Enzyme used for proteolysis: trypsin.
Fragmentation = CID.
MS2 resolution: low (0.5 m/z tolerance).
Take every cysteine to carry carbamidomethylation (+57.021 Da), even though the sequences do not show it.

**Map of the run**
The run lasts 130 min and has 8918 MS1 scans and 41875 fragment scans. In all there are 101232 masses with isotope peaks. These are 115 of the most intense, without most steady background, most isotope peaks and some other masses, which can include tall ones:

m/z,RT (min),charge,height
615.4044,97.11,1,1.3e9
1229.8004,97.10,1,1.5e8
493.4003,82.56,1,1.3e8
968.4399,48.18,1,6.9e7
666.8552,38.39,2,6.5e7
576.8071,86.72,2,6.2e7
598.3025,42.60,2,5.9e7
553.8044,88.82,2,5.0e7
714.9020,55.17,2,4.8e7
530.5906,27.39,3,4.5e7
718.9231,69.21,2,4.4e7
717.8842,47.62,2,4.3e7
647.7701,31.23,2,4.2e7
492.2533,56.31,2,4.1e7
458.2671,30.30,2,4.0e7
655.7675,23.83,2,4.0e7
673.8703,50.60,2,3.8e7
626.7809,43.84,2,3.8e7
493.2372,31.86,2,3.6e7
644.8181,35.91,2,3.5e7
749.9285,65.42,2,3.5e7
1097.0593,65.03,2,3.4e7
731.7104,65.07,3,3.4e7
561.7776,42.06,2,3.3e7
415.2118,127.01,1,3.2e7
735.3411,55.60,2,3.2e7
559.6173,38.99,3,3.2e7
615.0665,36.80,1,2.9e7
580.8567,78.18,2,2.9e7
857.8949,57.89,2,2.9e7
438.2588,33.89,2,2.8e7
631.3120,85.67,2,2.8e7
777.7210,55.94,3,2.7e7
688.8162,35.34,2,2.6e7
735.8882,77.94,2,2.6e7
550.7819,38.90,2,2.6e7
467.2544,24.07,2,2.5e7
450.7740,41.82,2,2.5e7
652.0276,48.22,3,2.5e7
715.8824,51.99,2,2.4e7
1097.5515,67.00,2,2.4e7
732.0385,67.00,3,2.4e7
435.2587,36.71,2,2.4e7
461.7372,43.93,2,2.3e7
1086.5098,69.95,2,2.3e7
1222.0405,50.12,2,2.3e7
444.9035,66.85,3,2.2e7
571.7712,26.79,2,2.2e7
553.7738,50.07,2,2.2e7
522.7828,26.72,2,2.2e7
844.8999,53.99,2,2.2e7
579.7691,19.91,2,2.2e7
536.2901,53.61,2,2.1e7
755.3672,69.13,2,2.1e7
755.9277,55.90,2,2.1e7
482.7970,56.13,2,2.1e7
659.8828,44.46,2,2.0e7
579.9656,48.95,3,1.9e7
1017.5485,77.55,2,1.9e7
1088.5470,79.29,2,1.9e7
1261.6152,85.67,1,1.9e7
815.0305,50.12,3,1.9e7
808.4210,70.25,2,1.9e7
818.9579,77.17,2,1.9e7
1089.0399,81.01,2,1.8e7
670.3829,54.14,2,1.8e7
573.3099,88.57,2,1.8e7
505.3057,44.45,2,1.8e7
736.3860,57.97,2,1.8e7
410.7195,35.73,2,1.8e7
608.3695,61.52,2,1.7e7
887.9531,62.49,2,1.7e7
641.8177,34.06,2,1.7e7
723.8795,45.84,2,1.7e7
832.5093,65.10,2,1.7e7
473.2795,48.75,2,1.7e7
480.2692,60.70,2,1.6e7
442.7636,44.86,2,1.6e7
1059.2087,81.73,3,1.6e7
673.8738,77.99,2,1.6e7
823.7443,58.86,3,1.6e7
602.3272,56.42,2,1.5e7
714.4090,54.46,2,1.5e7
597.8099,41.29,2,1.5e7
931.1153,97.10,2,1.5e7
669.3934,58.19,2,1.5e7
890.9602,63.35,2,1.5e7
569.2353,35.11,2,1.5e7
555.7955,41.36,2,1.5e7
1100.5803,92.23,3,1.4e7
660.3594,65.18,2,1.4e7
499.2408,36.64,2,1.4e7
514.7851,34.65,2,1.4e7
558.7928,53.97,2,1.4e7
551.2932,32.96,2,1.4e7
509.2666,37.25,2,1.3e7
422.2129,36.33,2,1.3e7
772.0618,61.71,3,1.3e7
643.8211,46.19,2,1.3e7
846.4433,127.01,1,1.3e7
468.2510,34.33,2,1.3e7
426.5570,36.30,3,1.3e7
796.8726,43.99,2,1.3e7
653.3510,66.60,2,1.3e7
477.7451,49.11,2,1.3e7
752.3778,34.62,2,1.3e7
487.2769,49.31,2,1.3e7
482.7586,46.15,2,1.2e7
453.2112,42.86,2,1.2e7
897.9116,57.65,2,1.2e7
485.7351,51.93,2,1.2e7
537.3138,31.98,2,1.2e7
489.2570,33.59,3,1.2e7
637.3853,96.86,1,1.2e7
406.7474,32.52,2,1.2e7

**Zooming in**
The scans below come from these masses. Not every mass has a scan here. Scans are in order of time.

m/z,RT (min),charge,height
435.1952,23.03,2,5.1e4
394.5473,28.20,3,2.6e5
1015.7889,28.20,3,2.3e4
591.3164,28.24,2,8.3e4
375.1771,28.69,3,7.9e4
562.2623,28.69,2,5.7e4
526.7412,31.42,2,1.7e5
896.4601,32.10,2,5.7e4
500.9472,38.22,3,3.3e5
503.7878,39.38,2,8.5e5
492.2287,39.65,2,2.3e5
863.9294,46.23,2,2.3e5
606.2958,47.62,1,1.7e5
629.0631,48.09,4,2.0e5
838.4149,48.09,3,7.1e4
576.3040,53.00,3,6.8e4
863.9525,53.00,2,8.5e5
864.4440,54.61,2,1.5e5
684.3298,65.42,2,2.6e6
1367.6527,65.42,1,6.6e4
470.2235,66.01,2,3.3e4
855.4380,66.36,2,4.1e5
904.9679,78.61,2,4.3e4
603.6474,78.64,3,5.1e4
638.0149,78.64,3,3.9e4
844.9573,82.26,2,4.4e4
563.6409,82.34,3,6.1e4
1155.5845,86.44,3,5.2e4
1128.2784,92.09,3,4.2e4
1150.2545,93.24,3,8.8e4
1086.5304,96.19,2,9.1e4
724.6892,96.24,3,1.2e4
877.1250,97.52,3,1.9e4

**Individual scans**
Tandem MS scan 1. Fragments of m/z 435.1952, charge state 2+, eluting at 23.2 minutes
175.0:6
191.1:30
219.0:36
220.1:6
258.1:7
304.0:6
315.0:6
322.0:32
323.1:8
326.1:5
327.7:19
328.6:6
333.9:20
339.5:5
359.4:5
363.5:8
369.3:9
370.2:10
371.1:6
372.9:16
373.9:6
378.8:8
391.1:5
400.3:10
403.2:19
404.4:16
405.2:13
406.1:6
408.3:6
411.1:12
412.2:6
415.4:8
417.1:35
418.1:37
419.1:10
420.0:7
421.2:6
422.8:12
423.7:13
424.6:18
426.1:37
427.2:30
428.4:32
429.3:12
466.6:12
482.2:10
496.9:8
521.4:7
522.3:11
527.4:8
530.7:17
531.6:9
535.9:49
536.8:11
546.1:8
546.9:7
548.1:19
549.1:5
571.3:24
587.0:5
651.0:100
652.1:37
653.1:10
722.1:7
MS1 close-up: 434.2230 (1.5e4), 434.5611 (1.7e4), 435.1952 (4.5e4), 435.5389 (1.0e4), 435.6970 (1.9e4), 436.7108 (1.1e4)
Fragment matches:
| m/z | ion |
|---|---|
| 175.0 | y1 |
| 191.1 | a2 |
| 219.0 | b2 |
| 304.0 | y2-18 |
| 322.0 | y2 |
| 326.1 | y5(2+) |
| 333.9 | b3 |
| 426.1 | p-18(2+) |
| 548.1 | b5 |
| 549.1 | b5+i |
| 651.0 | y5 |
| 652.1 | y5+i |
| 722.1 | y6 |
Possible identities:
1. FADVDM(ox)R (prob. 0.60)
2. something unlisted (prob. 0.40)

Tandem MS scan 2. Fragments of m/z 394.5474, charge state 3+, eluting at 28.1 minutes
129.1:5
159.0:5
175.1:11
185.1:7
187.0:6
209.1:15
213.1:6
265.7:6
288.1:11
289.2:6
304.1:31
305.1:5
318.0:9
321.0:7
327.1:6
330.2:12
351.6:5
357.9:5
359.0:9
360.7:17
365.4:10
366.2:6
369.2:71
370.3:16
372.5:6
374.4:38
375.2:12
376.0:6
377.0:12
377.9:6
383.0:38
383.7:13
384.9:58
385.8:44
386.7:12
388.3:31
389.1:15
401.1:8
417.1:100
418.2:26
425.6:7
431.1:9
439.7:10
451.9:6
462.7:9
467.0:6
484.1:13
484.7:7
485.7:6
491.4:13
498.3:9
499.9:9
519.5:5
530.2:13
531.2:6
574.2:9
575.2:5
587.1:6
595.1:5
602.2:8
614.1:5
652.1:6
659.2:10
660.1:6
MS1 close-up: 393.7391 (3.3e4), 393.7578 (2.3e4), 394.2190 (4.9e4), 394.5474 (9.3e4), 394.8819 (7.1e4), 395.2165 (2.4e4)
Fragment matches:
| m/z | ion |
|---|---|
| 175.1 | y1 |
| 209.1 | y3(2+) |
| 304.1 | y2 |
| 374.4 | b7-18(2+) |
| 383.0 | b7(2+) |
| 417.1 | y3 |
| 418.2 | y3+i |
| 439.7 | b8(2+) |
| 491.4 | y8(2+) |
| 530.2 | y4 |
| 531.2 | y4+i |
| 595.1 | b5 |
Possible identities:
1. SLHEQGLLER (prob. 0.98)

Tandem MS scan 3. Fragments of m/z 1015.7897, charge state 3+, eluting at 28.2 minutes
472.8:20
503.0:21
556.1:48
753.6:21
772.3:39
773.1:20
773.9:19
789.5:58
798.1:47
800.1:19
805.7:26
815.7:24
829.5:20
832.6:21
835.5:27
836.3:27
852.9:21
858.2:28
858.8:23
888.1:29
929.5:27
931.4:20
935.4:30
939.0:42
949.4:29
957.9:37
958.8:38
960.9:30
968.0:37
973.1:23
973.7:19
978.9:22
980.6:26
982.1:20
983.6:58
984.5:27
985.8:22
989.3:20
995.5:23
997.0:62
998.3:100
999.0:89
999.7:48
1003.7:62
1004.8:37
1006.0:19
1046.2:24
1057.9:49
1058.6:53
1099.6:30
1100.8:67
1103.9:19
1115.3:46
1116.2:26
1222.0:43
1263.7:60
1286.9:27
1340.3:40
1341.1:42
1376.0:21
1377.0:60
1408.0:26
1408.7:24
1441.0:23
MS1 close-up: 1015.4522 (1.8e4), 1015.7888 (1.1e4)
Fragment matches:
| m/z | ion |
|---|---|
| 772.3 | y13(2+) |
| 800.1 | b15(2+) |
| 805.7 | b22(3+) |
| 829.5 | y14(2+) |
| 858.2 | y22(3+) |
| 957.9 | y16(2+) |
| 973.1 | y26(3+) |
| 1057.9 | y18(2+) |
| 1115.3 | y19(2+) |
| 1222.0 | y21(2+) |
| 1286.9 | y22(2+) |
| 1408.0 | y25(2+) |
Possible identities:
1. QTGGEENVDAEKENPVNESEEKEPEEK via the M+1 peak (prob. 0.90)

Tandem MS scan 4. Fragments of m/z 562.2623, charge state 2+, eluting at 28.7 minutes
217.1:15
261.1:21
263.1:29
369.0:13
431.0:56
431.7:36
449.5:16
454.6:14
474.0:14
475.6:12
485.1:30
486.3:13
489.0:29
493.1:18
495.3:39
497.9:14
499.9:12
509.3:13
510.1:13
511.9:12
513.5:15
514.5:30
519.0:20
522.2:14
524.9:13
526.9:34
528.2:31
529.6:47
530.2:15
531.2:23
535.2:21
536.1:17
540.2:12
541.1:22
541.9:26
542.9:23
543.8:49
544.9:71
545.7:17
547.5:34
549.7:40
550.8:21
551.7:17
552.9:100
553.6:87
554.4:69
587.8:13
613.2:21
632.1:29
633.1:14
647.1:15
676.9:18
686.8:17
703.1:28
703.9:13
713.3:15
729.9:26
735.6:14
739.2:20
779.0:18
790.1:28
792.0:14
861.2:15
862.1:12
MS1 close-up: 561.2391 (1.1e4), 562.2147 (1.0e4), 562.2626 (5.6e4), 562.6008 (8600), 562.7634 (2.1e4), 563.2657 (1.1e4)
Fragment matches:
| m/z | ion |
|---|---|
| 261.1 | y2 |
| 263.1 | b2 |
| 431.0 | y8(2+) |
| 474.0 | b5-18 |
| 485.1 | y4 |
| 486.3 | y4+i |
| 552.9 | p-18(2+) |
| 632.1 | y5 |
| 633.1 | y5+i |
| 703.1 | y6 |
| 703.9 | y6+i |
| 790.1 | y7 |
| 861.2 | y8 |
Possible identities:
1. FDASAFSHNK (prob. 0.99)

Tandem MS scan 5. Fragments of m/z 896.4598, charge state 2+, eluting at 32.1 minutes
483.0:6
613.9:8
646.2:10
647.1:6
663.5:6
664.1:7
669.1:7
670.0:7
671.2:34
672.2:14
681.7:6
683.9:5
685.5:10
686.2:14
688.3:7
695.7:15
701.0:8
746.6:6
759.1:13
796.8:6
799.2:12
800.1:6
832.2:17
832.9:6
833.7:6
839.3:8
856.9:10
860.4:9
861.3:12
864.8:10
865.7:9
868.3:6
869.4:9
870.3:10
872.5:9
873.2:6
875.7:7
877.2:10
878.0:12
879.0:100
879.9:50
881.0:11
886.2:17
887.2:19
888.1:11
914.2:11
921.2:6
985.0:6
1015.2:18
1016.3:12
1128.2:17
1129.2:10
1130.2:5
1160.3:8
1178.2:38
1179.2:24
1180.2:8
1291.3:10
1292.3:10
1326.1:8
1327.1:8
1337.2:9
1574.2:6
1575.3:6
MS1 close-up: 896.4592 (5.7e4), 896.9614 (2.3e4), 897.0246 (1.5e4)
Fragment matches:
| m/z | ion |
|---|---|
| 483.0 | b6-18 |
| 646.2 | y11(2+) or b7-18 |
| 664.1 | b7 |
| 671.2 | y6 |
| 672.2 | y6+i |
| 681.7 | y12(2+) |
| 759.1 | b8-18 |
| 796.8 | y14(2+) |
| 799.2 | y7 |
| 800.1 | y7+i |
| 832.2 | y15(2+) |
| 868.3 | y8-18 |
| 886.2 | y8 |
| 887.2 | p-18(2+) |
| 1015.2 | y9 |
| 1016.3 | y9+i |
| 1128.2 | y10 |
| 1129.2 | y10+i |
| 1291.3 | y11 |
| 1292.3 | y11+i |
Possible identities:
1. GAATEAYLESKPVQEAK (prob. 0.99)

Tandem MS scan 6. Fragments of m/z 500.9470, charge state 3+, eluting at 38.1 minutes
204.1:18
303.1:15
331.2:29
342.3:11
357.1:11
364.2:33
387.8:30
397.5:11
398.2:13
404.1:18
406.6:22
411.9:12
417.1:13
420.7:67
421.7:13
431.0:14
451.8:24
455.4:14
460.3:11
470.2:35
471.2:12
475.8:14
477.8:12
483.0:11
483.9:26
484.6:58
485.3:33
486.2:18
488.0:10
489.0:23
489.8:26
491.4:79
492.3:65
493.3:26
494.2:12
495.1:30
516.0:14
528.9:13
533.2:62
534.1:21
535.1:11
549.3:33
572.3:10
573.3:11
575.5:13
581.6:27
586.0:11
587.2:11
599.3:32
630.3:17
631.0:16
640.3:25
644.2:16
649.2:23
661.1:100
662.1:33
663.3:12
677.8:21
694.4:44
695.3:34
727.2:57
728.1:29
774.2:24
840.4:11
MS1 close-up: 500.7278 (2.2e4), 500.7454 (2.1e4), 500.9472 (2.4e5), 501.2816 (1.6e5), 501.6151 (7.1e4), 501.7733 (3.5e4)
Fragment matches:
| m/z | ion |
|---|---|
| 204.1 | y2 |
| 303.1 | y3 |
| 331.2 | y6(2+) |
| 357.1 | b3 |
| 364.2 | b6(2+) |
| 387.8 | y7(2+) |
| 404.1 | y4 |
| 420.7 | b7(2+) |
| 451.8 | y8(2+) |
| 470.2 | b4 |
| 471.2 | b4+i |
| 484.6 | b8(2+) |
| 495.1 | p-18(3+) |
| 516.0 | y9(2+) or y5-17 |
| 533.2 | y5 |
| 534.1 | y5+i |
| 549.3 | b9(2+) |
| 599.3 | b5 |
| 649.2 | b11(2+) |
| 661.1 | y6 |
| 662.1 | y6+i |
| 677.8 | b12(2+) or y12-18(2+) |
| 727.2 | b6 |
| 728.1 | b6+i |
| 774.2 | y7 |
| 840.4 | b7 |
Possible identities:
1. KVEIEQLQETVGK (prob. 0.99)

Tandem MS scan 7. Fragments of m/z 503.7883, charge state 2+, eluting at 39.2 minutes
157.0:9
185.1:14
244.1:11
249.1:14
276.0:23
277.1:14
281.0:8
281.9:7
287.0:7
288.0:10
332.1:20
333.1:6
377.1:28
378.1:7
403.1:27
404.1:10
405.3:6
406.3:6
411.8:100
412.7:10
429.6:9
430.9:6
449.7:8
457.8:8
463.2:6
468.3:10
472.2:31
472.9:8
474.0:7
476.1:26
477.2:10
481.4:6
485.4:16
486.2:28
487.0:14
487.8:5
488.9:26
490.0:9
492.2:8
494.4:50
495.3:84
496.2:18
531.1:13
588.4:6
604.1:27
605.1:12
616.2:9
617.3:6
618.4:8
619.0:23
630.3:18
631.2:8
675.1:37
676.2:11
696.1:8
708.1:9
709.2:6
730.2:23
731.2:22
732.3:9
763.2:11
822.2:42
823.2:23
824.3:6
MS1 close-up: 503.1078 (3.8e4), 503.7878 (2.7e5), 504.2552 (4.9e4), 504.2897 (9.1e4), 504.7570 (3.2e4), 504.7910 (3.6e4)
Fragment matches:
| m/z | ion |
|---|---|
| 157.0 | a2 or y1-18 |
| 185.1 | b2 |
| 276.0 | y2 |
| 332.1 | b3 |
| 377.1 | y3 |
| 378.1 | y3+i |
| 403.1 | b4 |
| 404.1 | b4+i |
| 411.8 | y7(2+) |
| 468.3 | y8(2+) |
| 476.1 | y4 |
| 477.2 | y4+i |
| 494.4 | p-18(2+) |
| 531.1 | b5 |
| 604.1 | y5 |
| 605.1 | y5+i |
| 630.3 | b6 |
| 631.2 | b6+i |
| 675.1 | y6 |
| 676.2 | y6+i |
| 822.2 | y7 |
| 823.2 | y7+i |
Possible identities:
1. ALFAQVTTR (prob. 0.99)

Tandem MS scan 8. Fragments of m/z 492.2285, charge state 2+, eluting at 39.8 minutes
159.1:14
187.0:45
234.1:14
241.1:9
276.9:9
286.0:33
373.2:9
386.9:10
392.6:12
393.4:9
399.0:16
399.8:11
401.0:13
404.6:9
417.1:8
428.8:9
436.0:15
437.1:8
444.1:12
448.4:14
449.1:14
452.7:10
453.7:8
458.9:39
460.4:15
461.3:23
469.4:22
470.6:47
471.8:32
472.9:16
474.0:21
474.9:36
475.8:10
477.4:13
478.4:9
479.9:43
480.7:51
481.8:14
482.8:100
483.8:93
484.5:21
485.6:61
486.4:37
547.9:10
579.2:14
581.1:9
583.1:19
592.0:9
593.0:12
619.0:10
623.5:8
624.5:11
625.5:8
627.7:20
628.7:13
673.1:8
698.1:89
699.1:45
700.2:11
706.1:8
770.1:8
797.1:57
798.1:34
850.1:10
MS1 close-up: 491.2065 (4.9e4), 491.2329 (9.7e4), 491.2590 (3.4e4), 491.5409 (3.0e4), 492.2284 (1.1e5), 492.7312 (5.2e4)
Fragment matches:
| m/z | ion |
|---|---|
| 187.0 | b2 |
| 234.1 | y2 |
| 286.0 | b3 |
| 401.0 | b4 |
| 436.0 | y4 |
| 482.8 | p-18(2+) |
| 583.1 | y5 |
| 619.0 | b6 |
| 698.1 | y6 |
| 699.1 | y6+i |
| 797.1 | y7 |
| 798.1 | y7+i |
Possible identities:
1. DAVDFAMSK (prob. 0.98)

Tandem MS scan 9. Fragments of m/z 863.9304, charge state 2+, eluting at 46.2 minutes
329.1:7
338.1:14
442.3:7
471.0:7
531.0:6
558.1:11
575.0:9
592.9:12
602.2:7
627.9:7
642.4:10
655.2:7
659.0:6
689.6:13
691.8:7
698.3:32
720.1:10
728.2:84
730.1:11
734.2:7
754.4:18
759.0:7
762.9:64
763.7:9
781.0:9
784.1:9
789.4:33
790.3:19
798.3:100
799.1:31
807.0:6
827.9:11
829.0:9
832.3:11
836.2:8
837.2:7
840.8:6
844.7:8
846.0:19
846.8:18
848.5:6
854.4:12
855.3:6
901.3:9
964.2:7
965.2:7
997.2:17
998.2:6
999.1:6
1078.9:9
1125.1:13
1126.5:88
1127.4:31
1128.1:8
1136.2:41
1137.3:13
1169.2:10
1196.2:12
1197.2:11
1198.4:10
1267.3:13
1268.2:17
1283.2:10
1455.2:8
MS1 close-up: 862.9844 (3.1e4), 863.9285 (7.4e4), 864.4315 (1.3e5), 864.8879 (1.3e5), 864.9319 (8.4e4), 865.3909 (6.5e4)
Fragment matches:
| m/z | ion |
|---|---|
| 531.0 | y5 |
| 558.1 | b5 |
| 602.2 | y6 |
| 655.2 | b6 |
| 691.8 | y13(2+) |
| 698.3 | b13(2+) |
| 720.1 | y14(2+) |
| 730.1 | y7 |
| 762.9 | b14(2+) |
| 784.1 | b7 |
| 798.3 | b15(2+) |
| 997.2 | b9 |
| 998.2 | b9+i |
| 1125.1 | b10 |
| 1169.2 | y11 |
| 1196.2 | b11 |
| 1197.2 | b11+i |
| 1267.3 | b12 |
Possible identities:
1. TWGGRPENVQAAQEAL (prob. 0.99)

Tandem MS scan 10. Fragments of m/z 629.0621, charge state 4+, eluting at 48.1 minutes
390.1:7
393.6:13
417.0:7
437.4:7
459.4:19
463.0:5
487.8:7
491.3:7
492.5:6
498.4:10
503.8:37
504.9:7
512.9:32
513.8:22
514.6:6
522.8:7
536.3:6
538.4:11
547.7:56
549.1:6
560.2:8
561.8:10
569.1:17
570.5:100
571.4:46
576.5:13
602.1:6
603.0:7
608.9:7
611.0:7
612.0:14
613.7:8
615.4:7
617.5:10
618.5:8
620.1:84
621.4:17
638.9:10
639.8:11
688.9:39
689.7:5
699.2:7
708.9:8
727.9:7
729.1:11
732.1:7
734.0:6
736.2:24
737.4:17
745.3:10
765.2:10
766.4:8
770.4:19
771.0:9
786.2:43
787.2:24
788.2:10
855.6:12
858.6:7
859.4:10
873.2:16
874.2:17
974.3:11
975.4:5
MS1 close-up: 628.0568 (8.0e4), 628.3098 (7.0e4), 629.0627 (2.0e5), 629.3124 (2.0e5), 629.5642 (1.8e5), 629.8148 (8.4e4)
Fragment matches:
| m/z | ion |
|---|---|
| 390.1 | y4 |
| 463.0 | b8(2+) |
| 512.9 | b9(2+) |
| 547.7 | b15(3+) |
| 560.2 | y6 |
| 688.9 | b13(2+) |
| 745.3 | y15(2+) |
| 770.4 | b14(2+) |
| 786.2 | y8 |
| 787.2 | y8+i |
| 873.2 | y9 |
| 974.3 | y10 |
| 975.4 | y10+i |
Possible identities:
1. HGHVDYDTVPGVVYTSPEVASVGK (prob. 0.99)

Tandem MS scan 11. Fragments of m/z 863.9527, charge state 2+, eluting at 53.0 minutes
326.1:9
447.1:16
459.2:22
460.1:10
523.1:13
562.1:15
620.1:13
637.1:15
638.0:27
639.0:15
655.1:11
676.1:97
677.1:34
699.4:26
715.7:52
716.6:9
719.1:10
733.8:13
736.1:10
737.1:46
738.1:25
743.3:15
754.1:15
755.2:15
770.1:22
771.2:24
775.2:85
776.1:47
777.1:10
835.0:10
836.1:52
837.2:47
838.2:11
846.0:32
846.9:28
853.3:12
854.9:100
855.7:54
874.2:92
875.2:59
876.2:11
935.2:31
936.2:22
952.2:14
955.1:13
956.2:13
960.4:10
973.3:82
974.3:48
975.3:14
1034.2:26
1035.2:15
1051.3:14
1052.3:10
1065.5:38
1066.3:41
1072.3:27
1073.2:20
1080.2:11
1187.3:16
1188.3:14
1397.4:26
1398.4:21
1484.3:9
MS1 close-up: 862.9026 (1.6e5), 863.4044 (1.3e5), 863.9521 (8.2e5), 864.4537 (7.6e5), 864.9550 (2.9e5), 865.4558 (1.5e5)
Fragment matches:
| m/z | ion |
|---|---|
| 447.1 | y5 |
| 523.1 | b5-17 |
| 562.1 | y6 |
| 637.1 | b6-18 |
| 638.0 | b6-17 |
| 639.0 | b6-17+i |
| 655.1 | b6 |
| 676.1 | y7 |
| 677.1 | y7+i |
| 699.4 | y14(2+) |
| 733.8 | y15-18(2+) |
| 736.1 | b7-18 |
| 737.1 | b7-17 |
| 738.1 | b7-17+i |
| 754.1 | b7 |
| 775.2 | y8 |
| 776.1 | y8+i |
| 836.1 | b8-17 |
| 853.3 | b8 |
| 854.9 | p-18(2+) |
| 874.2 | y9 |
| 875.2 | y9+i |
| 952.2 | b9 |
| 973.3 | y10 |
| 974.3 | y10+i |
| 1034.2 | b10-17 |
| 1035.2 | b10-17+i |
| 1051.3 | b10 |
| 1052.3 | b10+i |
| 1072.3 | y11 |
| 1073.2 | y11+i |
| 1187.3 | y12 |
| 1188.3 | y12+i |
| 1397.4 | y14 |
| 1398.4 | y14+i |
Possible identities:
1. QNSPLDVVVVNDSGGVK (prob. 0.99)

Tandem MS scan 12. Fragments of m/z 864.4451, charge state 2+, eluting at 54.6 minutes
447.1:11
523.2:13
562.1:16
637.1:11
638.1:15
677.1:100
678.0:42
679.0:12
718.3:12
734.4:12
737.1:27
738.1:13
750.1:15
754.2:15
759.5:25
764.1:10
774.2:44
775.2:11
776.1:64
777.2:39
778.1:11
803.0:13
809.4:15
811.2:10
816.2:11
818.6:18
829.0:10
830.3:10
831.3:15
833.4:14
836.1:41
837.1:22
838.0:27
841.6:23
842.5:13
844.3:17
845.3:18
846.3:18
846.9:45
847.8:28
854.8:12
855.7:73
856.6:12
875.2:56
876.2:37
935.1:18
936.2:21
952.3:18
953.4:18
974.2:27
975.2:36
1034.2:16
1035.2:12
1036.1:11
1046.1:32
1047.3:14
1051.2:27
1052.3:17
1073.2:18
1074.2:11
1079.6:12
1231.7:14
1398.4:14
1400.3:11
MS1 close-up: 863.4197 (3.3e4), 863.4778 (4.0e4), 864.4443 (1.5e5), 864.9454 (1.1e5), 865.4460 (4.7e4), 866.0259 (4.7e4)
Relative to scan 11, the neutral mass is about 0.98 Da heavier. The peaks in common include that scan's b7, b9, b10, y5 and y6.
Fragment matches:
| m/z | ion |
|---|---|
| 447.1 | y5 |
| 562.1 | y6 |
| 637.1 | b6-18 |
| 638.1 | b6-17 |
| 677.1 | y7 |
| 678.0 | y7+i |
| 737.1 | b7-17 |
| 738.1 | b7-17+i |
| 754.2 | b7 |
| 776.1 | y8 |
| 777.2 | y8+i |
| 836.1 | b8-17 |
| 837.1 | b8-17+i |
| 875.2 | y9 |
| 876.2 | y9+i |
| 952.3 | b9 |
| 974.2 | y10 |
| 1051.2 | b10 |
| 1052.3 | b10+i |
Possible identities:
1. QNSPLDVVVVN(deam)DSGGVK (prob. 0.95)

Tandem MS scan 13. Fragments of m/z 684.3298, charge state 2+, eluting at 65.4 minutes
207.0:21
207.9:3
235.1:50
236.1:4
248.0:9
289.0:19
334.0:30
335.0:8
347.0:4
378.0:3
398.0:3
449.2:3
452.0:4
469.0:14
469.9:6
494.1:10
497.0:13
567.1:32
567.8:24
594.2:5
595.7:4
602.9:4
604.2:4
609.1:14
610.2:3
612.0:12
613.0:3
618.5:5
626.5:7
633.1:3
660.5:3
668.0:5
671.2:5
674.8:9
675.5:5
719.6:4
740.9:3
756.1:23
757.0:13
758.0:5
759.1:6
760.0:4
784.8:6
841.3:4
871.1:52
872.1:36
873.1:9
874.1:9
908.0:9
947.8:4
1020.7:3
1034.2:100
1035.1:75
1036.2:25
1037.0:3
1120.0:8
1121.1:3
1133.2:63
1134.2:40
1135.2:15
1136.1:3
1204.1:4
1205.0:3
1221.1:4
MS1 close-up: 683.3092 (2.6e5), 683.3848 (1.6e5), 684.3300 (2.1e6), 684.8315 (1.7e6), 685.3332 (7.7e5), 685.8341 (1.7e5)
Fragment matches:
| m/z | ion |
|---|---|
| 207.0 | a2 |
| 235.1 | b2 |
| 248.0 | y2 |
| 334.0 | b3 |
| 347.0 | y3 |
| 469.0 | a4 |
| 494.1 | y4 |
| 497.0 | b4 |
| 567.1 | y9(2+) |
| 609.1 | y5 |
| 610.2 | y5+i |
| 612.0 | b5 |
| 613.0 | b5+i |
| 756.1 | y6 |
| 757.0 | y6+i |
| 759.1 | b6 |
| 871.1 | y7 |
| 872.1 | y7+i |
| 874.1 | b7 |
| 1034.2 | y8 |
| 1035.1 | y8+i |
| 1133.2 | y9 |
| 1134.2 | y9+i |
| 1221.1 | b10 |
Possible identities:
1. YAVYDFDFVTK (prob. 0.99)

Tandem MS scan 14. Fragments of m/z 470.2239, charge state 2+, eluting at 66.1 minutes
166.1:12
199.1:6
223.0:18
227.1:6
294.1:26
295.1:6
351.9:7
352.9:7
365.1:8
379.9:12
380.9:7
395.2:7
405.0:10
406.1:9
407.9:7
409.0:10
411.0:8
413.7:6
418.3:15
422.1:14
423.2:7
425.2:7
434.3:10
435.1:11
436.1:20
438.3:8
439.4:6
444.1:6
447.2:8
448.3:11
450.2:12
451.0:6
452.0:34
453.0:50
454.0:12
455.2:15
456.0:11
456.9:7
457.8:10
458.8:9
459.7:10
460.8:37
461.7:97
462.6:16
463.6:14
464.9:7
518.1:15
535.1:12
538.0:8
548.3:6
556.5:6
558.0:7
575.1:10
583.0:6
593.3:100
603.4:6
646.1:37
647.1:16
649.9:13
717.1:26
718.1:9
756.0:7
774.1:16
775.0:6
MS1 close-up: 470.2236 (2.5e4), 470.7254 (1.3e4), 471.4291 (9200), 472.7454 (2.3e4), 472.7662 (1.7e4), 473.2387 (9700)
Fragment matches:
| m/z | ion |
|---|---|
| 166.1 | y1 |
| 223.0 | y2 |
| 294.1 | y3 |
| 365.1 | y4 |
| 405.0 | b3 |
| 422.1 | y5 |
| 460.8 | p-18(2+) |
| 518.1 | b4 |
| 535.1 | y6 |
| 575.1 | b5 |
| 646.1 | b6 |
| 647.1 | b6+i |
| 717.1 | b7 |
| 718.1 | b7+i |
| 774.1 | b8 |
| 775.0 | b8+i |
Possible identities:
1. WAM(ox)LGAAGF (prob. 0.98)

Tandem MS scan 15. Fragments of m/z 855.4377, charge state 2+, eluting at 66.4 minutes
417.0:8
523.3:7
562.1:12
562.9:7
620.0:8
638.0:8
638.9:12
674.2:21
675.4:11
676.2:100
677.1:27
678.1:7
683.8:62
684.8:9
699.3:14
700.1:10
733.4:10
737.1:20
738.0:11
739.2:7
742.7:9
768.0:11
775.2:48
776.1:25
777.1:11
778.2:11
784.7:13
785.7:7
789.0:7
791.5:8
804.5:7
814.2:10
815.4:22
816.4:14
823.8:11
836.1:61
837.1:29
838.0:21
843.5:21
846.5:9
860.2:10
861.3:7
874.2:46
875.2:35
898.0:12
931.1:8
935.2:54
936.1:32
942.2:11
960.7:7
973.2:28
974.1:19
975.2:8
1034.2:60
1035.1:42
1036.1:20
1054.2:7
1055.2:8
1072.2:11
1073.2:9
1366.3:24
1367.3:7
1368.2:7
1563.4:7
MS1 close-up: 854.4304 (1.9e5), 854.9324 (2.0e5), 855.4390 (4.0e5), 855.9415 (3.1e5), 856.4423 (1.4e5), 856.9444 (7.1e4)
Compared with scan 11, the neutral mass is about 17.03 Da lighter. Shared peaks include that scan's y6, y7, y8, y9, y10, y11 and y14(2+). Moved by the same mass: scan 11's b6 to 638.0, b7 to 737.1, b8 to 836.1, b9 to 935.2, b10 to 1034.2.
Fragment matches:
| m/z | ion |
|---|---|
| 562.1 | y6 |
| 620.0 | b6-18 |
| 638.0 | b6 |
| 676.2 | y7 |
| 677.1 | y7+i |
| 699.3 | y14(2+) |
| 737.1 | b7 |
| 738.0 | b7+i |
| 742.7 | y15(2+) |
| 775.2 | y8 |
| 776.1 | y8+i |
| 836.1 | b8 |
| 837.1 | b8+i |
| 846.5 | p-18(2+) |
| 874.2 | y9 |
| 935.2 | b9 |
| 936.1 | b9+i |
| 973.2 | y10 |
| 974.1 | y10+i |
| 1034.2 | b10 |
| 1035.1 | b10+i |
| 1054.2 | y11-18 |
| 1072.2 | y11 |
| 1073.2 | y11+i |
| 1563.4 | b16 |
Possible identities:
1. (pyro)-QNSPLDVVVVNDSGGVK (prob. 0.99)

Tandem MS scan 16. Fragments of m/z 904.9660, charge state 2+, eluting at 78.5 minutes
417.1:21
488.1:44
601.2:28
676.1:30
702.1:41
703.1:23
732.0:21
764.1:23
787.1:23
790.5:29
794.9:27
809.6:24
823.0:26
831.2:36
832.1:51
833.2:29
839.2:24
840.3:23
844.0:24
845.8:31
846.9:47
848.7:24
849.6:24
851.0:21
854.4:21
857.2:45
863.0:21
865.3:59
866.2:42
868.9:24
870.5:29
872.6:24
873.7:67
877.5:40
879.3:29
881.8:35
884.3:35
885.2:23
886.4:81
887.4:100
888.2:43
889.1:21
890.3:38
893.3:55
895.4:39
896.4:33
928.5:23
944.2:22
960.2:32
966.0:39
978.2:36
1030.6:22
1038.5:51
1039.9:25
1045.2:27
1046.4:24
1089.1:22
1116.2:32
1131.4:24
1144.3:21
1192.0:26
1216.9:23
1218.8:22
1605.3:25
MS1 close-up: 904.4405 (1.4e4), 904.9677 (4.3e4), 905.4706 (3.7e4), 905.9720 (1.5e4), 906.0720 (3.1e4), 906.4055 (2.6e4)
Fragment matches:
| m/z | ion |
|---|---|
| 417.1 | y4 |
| 488.1 | y5 |
| 601.2 | y6 |
| 702.1 | y7 |
| 703.1 | y7+i |
| 764.1 | b7 |
| 831.2 | y8 |
| 854.4 | y16(2+) |
| 865.3 | b8 |
| 866.2 | b8+i |
| 944.2 | y9 |
| 960.2 | b9-18 |
| 978.2 | b9 |
| 1045.2 | y10 |
| 1116.2 | y11 |
Possible identities:
1. TDAIYEATLETIANVGK (prob. 0.99)

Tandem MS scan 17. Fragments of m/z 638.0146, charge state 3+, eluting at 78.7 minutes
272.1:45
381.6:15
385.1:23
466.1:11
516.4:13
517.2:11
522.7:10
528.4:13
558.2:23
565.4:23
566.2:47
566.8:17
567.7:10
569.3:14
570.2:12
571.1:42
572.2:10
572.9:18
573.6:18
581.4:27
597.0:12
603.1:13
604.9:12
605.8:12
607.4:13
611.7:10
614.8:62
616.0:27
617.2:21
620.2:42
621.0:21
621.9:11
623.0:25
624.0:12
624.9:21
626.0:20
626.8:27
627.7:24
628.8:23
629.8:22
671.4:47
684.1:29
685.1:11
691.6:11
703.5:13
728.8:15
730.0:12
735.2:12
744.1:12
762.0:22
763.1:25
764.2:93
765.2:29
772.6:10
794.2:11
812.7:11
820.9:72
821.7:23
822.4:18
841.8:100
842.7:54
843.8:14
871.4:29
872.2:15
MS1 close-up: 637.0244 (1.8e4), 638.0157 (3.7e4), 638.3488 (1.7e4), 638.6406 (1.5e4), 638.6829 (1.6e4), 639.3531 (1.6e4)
Fragment matches:
| m/z | ion |
|---|---|
| 272.1 | y2 |
| 385.1 | y3 |
| 522.7 | b12(2+) |
| 558.2 | b13(2+) |
| 571.1 | y5 |
| 572.2 | y5+i |
| 614.8 | b14(2+) |
| 671.4 | b15(2+) |
| 684.1 | y6 |
| 685.1 | y6+i |
| 728.8 | b16(2+) |
| 764.2 | b17(2+) |
| 820.9 | b18(2+) |
| 871.4 | y18(2+) |
Possible identities:
1. AVVGNAFAGADAALIDALPR (prob. 0.90)

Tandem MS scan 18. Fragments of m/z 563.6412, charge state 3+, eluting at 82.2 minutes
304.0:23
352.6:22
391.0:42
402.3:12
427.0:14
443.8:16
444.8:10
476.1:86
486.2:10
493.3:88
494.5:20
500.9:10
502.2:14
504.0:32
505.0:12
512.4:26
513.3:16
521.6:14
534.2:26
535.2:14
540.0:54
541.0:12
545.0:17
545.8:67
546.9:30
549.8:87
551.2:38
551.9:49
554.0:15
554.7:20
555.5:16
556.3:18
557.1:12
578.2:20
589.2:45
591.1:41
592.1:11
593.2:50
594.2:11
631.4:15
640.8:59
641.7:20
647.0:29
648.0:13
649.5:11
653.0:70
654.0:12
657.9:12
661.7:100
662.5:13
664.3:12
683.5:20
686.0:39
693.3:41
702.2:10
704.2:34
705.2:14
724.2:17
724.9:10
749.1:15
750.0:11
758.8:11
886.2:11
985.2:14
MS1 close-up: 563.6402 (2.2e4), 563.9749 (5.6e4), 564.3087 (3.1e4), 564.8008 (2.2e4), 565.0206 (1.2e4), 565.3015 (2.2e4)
Fragment matches:
| m/z | ion |
|---|---|
| 304.0 | y2 |
| 352.6 | y6(2+) |
| 391.0 | y3 |
| 402.3 | y7(2+) |
| 443.8 | b8(2+) |
| 493.3 | b9(2+) |
| 504.0 | y4 |
| 505.0 | y4+i |
| 549.8 | b10(2+) |
| 591.1 | y5 |
| 592.1 | y5+i |
| 593.2 | b11(2+) |
| 640.8 | b12-18(2+) |
| 693.3 | b13(2+) |
| 704.2 | y6 |
| 705.2 | y6+i |
| 724.2 | y13(2+) |
| 886.2 | b8 |
Possible identities:
1. IQSSLEDLVISLSER (prob. 0.99)

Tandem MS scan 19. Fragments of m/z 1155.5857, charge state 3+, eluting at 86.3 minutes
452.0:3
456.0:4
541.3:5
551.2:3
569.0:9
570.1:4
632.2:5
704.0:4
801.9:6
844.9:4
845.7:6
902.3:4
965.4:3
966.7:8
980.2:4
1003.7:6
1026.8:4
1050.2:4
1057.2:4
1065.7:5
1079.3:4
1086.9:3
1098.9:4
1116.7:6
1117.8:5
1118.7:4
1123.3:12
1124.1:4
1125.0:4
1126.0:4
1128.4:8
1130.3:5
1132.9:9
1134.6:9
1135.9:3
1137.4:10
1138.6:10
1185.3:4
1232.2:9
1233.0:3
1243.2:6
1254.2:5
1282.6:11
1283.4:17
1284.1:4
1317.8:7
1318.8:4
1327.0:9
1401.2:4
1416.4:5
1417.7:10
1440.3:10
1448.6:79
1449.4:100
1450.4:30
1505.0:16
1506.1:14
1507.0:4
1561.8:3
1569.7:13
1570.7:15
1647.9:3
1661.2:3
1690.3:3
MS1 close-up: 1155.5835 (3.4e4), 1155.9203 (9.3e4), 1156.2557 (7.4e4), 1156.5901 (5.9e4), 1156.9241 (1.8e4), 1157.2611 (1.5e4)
Fragment matches:
| m/z | ion |
|---|---|
| 551.2 | b6-18 |
| 704.0 | y12(2+) |
| 845.7 | y15(2+) |
| 1065.7 | b22(2+) |
| 1243.2 | b25(2+) |
| 1283.4 | y24(2+) |
| 1327.0 | y25(2+) |
| 1417.7 | b28(2+) |
| 1448.6 | y27(2+) |
| 1505.0 | y28(2+) |
| 1561.8 | b16 |
| 1569.7 | y29(2+) |
| 1647.9 | y31(2+) |
Possible identities:
1. GLGVELPFSGGGLTEM(ox)VDSPVAQNLYVSSIFHK (prob. 0.90)

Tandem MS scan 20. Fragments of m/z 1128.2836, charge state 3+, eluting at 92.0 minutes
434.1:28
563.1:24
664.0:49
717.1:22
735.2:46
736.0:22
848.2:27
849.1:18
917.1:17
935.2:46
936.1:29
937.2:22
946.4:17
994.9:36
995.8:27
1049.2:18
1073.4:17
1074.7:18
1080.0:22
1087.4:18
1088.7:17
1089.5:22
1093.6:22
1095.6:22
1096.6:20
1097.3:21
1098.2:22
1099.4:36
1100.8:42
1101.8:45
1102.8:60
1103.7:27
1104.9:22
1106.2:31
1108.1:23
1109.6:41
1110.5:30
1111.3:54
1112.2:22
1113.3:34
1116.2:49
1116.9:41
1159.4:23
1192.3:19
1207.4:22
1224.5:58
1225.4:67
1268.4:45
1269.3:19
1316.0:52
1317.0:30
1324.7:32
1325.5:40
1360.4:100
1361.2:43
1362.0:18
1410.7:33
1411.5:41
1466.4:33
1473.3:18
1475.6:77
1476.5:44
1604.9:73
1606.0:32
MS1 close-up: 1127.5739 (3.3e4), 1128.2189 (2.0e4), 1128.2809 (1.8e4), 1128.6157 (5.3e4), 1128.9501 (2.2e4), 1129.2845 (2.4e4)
Fragment matches:
| m/z | ion |
|---|---|
| 434.1 | y3 |
| 563.1 | y4 |
| 664.0 | y5 |
| 717.1 | y6-18 |
| 735.2 | y6 |
| 736.0 | y6+i |
| 848.2 | y7 |
| 849.1 | y7+i |
| 935.2 | y8 |
| 936.1 | y8+i |
| 994.9 | b18(2+) |
| 1080.0 | b20-18(2+) |
| 1089.5 | b20(2+) |
| 1159.4 | b22-17(2+) or b22-18(2+) |
| 1224.5 | b23(2+) |
| 1268.4 | b24(2+) |
| 1324.7 | b25(2+) |
| 1360.4 | b26(2+) |
| 1410.7 | b27(2+) |
| 1604.9 | b30(2+) |
Possible identities:
1. KGQITNILEENVVQPLLVSTSAISLATECVR (prob. 0.90)

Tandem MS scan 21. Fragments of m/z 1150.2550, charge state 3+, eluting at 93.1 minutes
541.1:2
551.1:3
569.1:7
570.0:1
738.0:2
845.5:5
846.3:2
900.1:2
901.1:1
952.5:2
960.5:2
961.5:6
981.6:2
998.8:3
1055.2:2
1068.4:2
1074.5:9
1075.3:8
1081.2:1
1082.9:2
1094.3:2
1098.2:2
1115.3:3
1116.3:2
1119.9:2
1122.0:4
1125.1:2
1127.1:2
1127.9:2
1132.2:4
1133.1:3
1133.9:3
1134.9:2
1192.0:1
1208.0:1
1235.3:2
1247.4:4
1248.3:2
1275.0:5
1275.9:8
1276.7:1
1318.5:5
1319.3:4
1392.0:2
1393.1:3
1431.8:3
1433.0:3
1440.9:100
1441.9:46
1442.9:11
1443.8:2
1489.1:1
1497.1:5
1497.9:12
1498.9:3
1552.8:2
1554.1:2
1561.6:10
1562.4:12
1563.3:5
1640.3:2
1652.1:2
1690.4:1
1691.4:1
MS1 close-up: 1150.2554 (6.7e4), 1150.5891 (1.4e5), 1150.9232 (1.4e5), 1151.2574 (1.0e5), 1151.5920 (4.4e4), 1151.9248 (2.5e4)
Compared with scan 19, the neutral mass is about 15.99 Da lighter. Recurring here: scan 19's y15(2+). Moved by the same mass, divided by the ion's charge: scan 19's y24(2+) to 1275.0, y27(2+) to 1440.9, y28(2+) to 1497.1, y29(2+) to 1561.6.
Fragment matches:
| m/z | ion |
|---|---|
| 845.5 | y15(2+) |
| 1275.0 | y24(2+) |
| 1431.8 | y27-18(2+) |
| 1440.9 | y27(2+) |
| 1497.1 | y28(2+) |
| 1552.8 | y29-18(2+) |
| 1561.6 | y29(2+) |
| 1652.1 | b32(2+) |
Possible identities:
1. GLGVELPFSGGGLTEMVDSPVAQNLYVSSIFHK (prob. 0.90)

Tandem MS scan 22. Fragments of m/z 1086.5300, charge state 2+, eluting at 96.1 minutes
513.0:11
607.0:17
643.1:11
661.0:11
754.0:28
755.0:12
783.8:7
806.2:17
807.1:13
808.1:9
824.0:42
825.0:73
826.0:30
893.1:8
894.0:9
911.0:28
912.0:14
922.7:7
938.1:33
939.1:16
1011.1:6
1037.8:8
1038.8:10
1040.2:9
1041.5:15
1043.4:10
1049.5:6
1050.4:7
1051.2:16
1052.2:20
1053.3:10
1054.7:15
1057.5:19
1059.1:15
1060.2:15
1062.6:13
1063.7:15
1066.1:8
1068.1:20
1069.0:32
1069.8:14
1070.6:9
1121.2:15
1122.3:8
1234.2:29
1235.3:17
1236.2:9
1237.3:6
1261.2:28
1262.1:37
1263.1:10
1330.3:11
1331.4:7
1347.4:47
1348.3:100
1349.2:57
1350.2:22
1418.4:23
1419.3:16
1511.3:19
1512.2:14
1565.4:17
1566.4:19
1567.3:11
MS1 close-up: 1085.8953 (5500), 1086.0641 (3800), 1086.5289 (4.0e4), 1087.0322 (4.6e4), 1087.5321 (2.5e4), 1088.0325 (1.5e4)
Fragment matches:
| m/z | ion |
|---|---|
| 607.0 | y5 |
| 661.0 | b6 |
| 754.0 | y6 |
| 755.0 | y6+i |
| 824.0 | b7 |
| 825.0 | y7 |
| 826.0 | y7+i |
| 893.1 | b8-18 |
| 894.0 | b8-17 |
| 911.0 | b8 |
| 912.0 | b8+i |
| 938.1 | y8 |
| 939.1 | y8+i |
| 1051.2 | y9 |
| 1121.2 | b10 |
| 1122.3 | b10+i |
| 1234.2 | b11 |
| 1235.3 | b11+i |
| 1261.2 | y11 |
| 1330.3 | y12-18 or b12-17 |
| 1347.4 | b12 |
| 1348.3 | y12 |
| 1349.2 | y12+i |
| 1418.4 | b13 |
| 1419.3 | b13+i |
| 1511.3 | y13 |
| 1512.2 | y13+i |
| 1565.4 | b14 |
| 1566.4 | b14+i |
Possible identities:
1. SFGQQIYSPLLLAFSEQDE (prob. 0.90)

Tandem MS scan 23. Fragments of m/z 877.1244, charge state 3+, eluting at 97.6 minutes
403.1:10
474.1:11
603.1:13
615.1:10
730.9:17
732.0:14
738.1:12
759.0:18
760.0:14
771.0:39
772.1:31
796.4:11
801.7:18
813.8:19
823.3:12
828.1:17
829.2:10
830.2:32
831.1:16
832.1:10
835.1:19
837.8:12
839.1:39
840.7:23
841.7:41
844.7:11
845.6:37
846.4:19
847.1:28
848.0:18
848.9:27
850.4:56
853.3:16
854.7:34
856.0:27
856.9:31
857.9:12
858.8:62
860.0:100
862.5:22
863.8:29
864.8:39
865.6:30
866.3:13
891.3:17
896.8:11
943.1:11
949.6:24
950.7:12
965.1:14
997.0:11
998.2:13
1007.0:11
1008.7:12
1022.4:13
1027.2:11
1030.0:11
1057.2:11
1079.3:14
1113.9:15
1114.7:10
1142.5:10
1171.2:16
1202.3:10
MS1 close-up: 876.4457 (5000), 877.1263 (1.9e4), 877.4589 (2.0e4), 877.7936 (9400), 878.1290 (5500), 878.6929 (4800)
Fragment matches:
| m/z | ion |
|---|---|
| 403.1 | y3 |
| 474.1 | y4 |
| 830.2 | y7 |
| 831.1 | y7+i |
| 835.1 | b17-18(2+) |
| 1202.3 | y23(2+) |
Possible identities:
1. ILLLDEATSALDAGSESIVQEALDR (prob. 0.90)

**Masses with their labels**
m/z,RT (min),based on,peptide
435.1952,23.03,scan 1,FADVDM(ox)R (uncertain)
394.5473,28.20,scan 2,SLHEQGLLER
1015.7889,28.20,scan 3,QTGGEENVDAEKENPVNESEEKEPEEK via the M+1 peak
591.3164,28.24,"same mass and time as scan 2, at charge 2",SLHEQGLLER
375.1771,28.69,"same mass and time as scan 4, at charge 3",FDASAFSHNK
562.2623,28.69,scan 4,FDASAFSHNK
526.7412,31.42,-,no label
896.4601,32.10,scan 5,GAATEAYLESKPVQEAK
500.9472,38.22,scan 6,KVEIEQLQETVGK
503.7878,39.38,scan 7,ALFAQVTTR
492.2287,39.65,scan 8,DAVDFAMSK
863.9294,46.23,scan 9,TWGGRPENVQAAQEAL
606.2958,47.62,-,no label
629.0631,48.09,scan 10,HGHVDYDTVPGVVYTSPEVASVGK
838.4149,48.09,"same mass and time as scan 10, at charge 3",HGHVDYDTVPGVVYTSPEVASVGK
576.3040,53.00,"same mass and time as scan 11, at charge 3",QNSPLDVVVVNDSGGVK
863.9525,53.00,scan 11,QNSPLDVVVVNDSGGVK
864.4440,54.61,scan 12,QNSPLDVVVVN(deam)DSGGVK
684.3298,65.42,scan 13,YAVYDFDFVTK
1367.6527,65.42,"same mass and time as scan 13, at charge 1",YAVYDFDFVTK
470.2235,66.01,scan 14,WAM(ox)LGAAGF
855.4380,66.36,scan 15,(pyro)-QNSPLDVVVVNDSGGVK
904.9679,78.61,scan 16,TDAIYEATLETIANVGK
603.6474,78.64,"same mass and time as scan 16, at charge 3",TDAIYEATLETIANVGK
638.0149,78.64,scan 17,AVVGNAFAGADAALIDALPR
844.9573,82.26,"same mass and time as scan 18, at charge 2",IQSSLEDLVISLSER
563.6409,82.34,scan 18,IQSSLEDLVISLSER
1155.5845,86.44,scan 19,GLGVELPFSGGGLTEM(ox)VDSPVAQNLYVSSIFHK
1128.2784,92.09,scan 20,KGQITNILEENVVQPLLVSTSAISLATECVR
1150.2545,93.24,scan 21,GLGVELPFSGGGLTEMVDSPVAQNLYVSSIFHK
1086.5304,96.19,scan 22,SFGQQIYSPLLLAFSEQDE
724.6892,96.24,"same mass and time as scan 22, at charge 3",SFGQQIYSPLLLAFSEQDE
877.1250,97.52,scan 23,ILLLDEATSALDAGSESIVQEALDR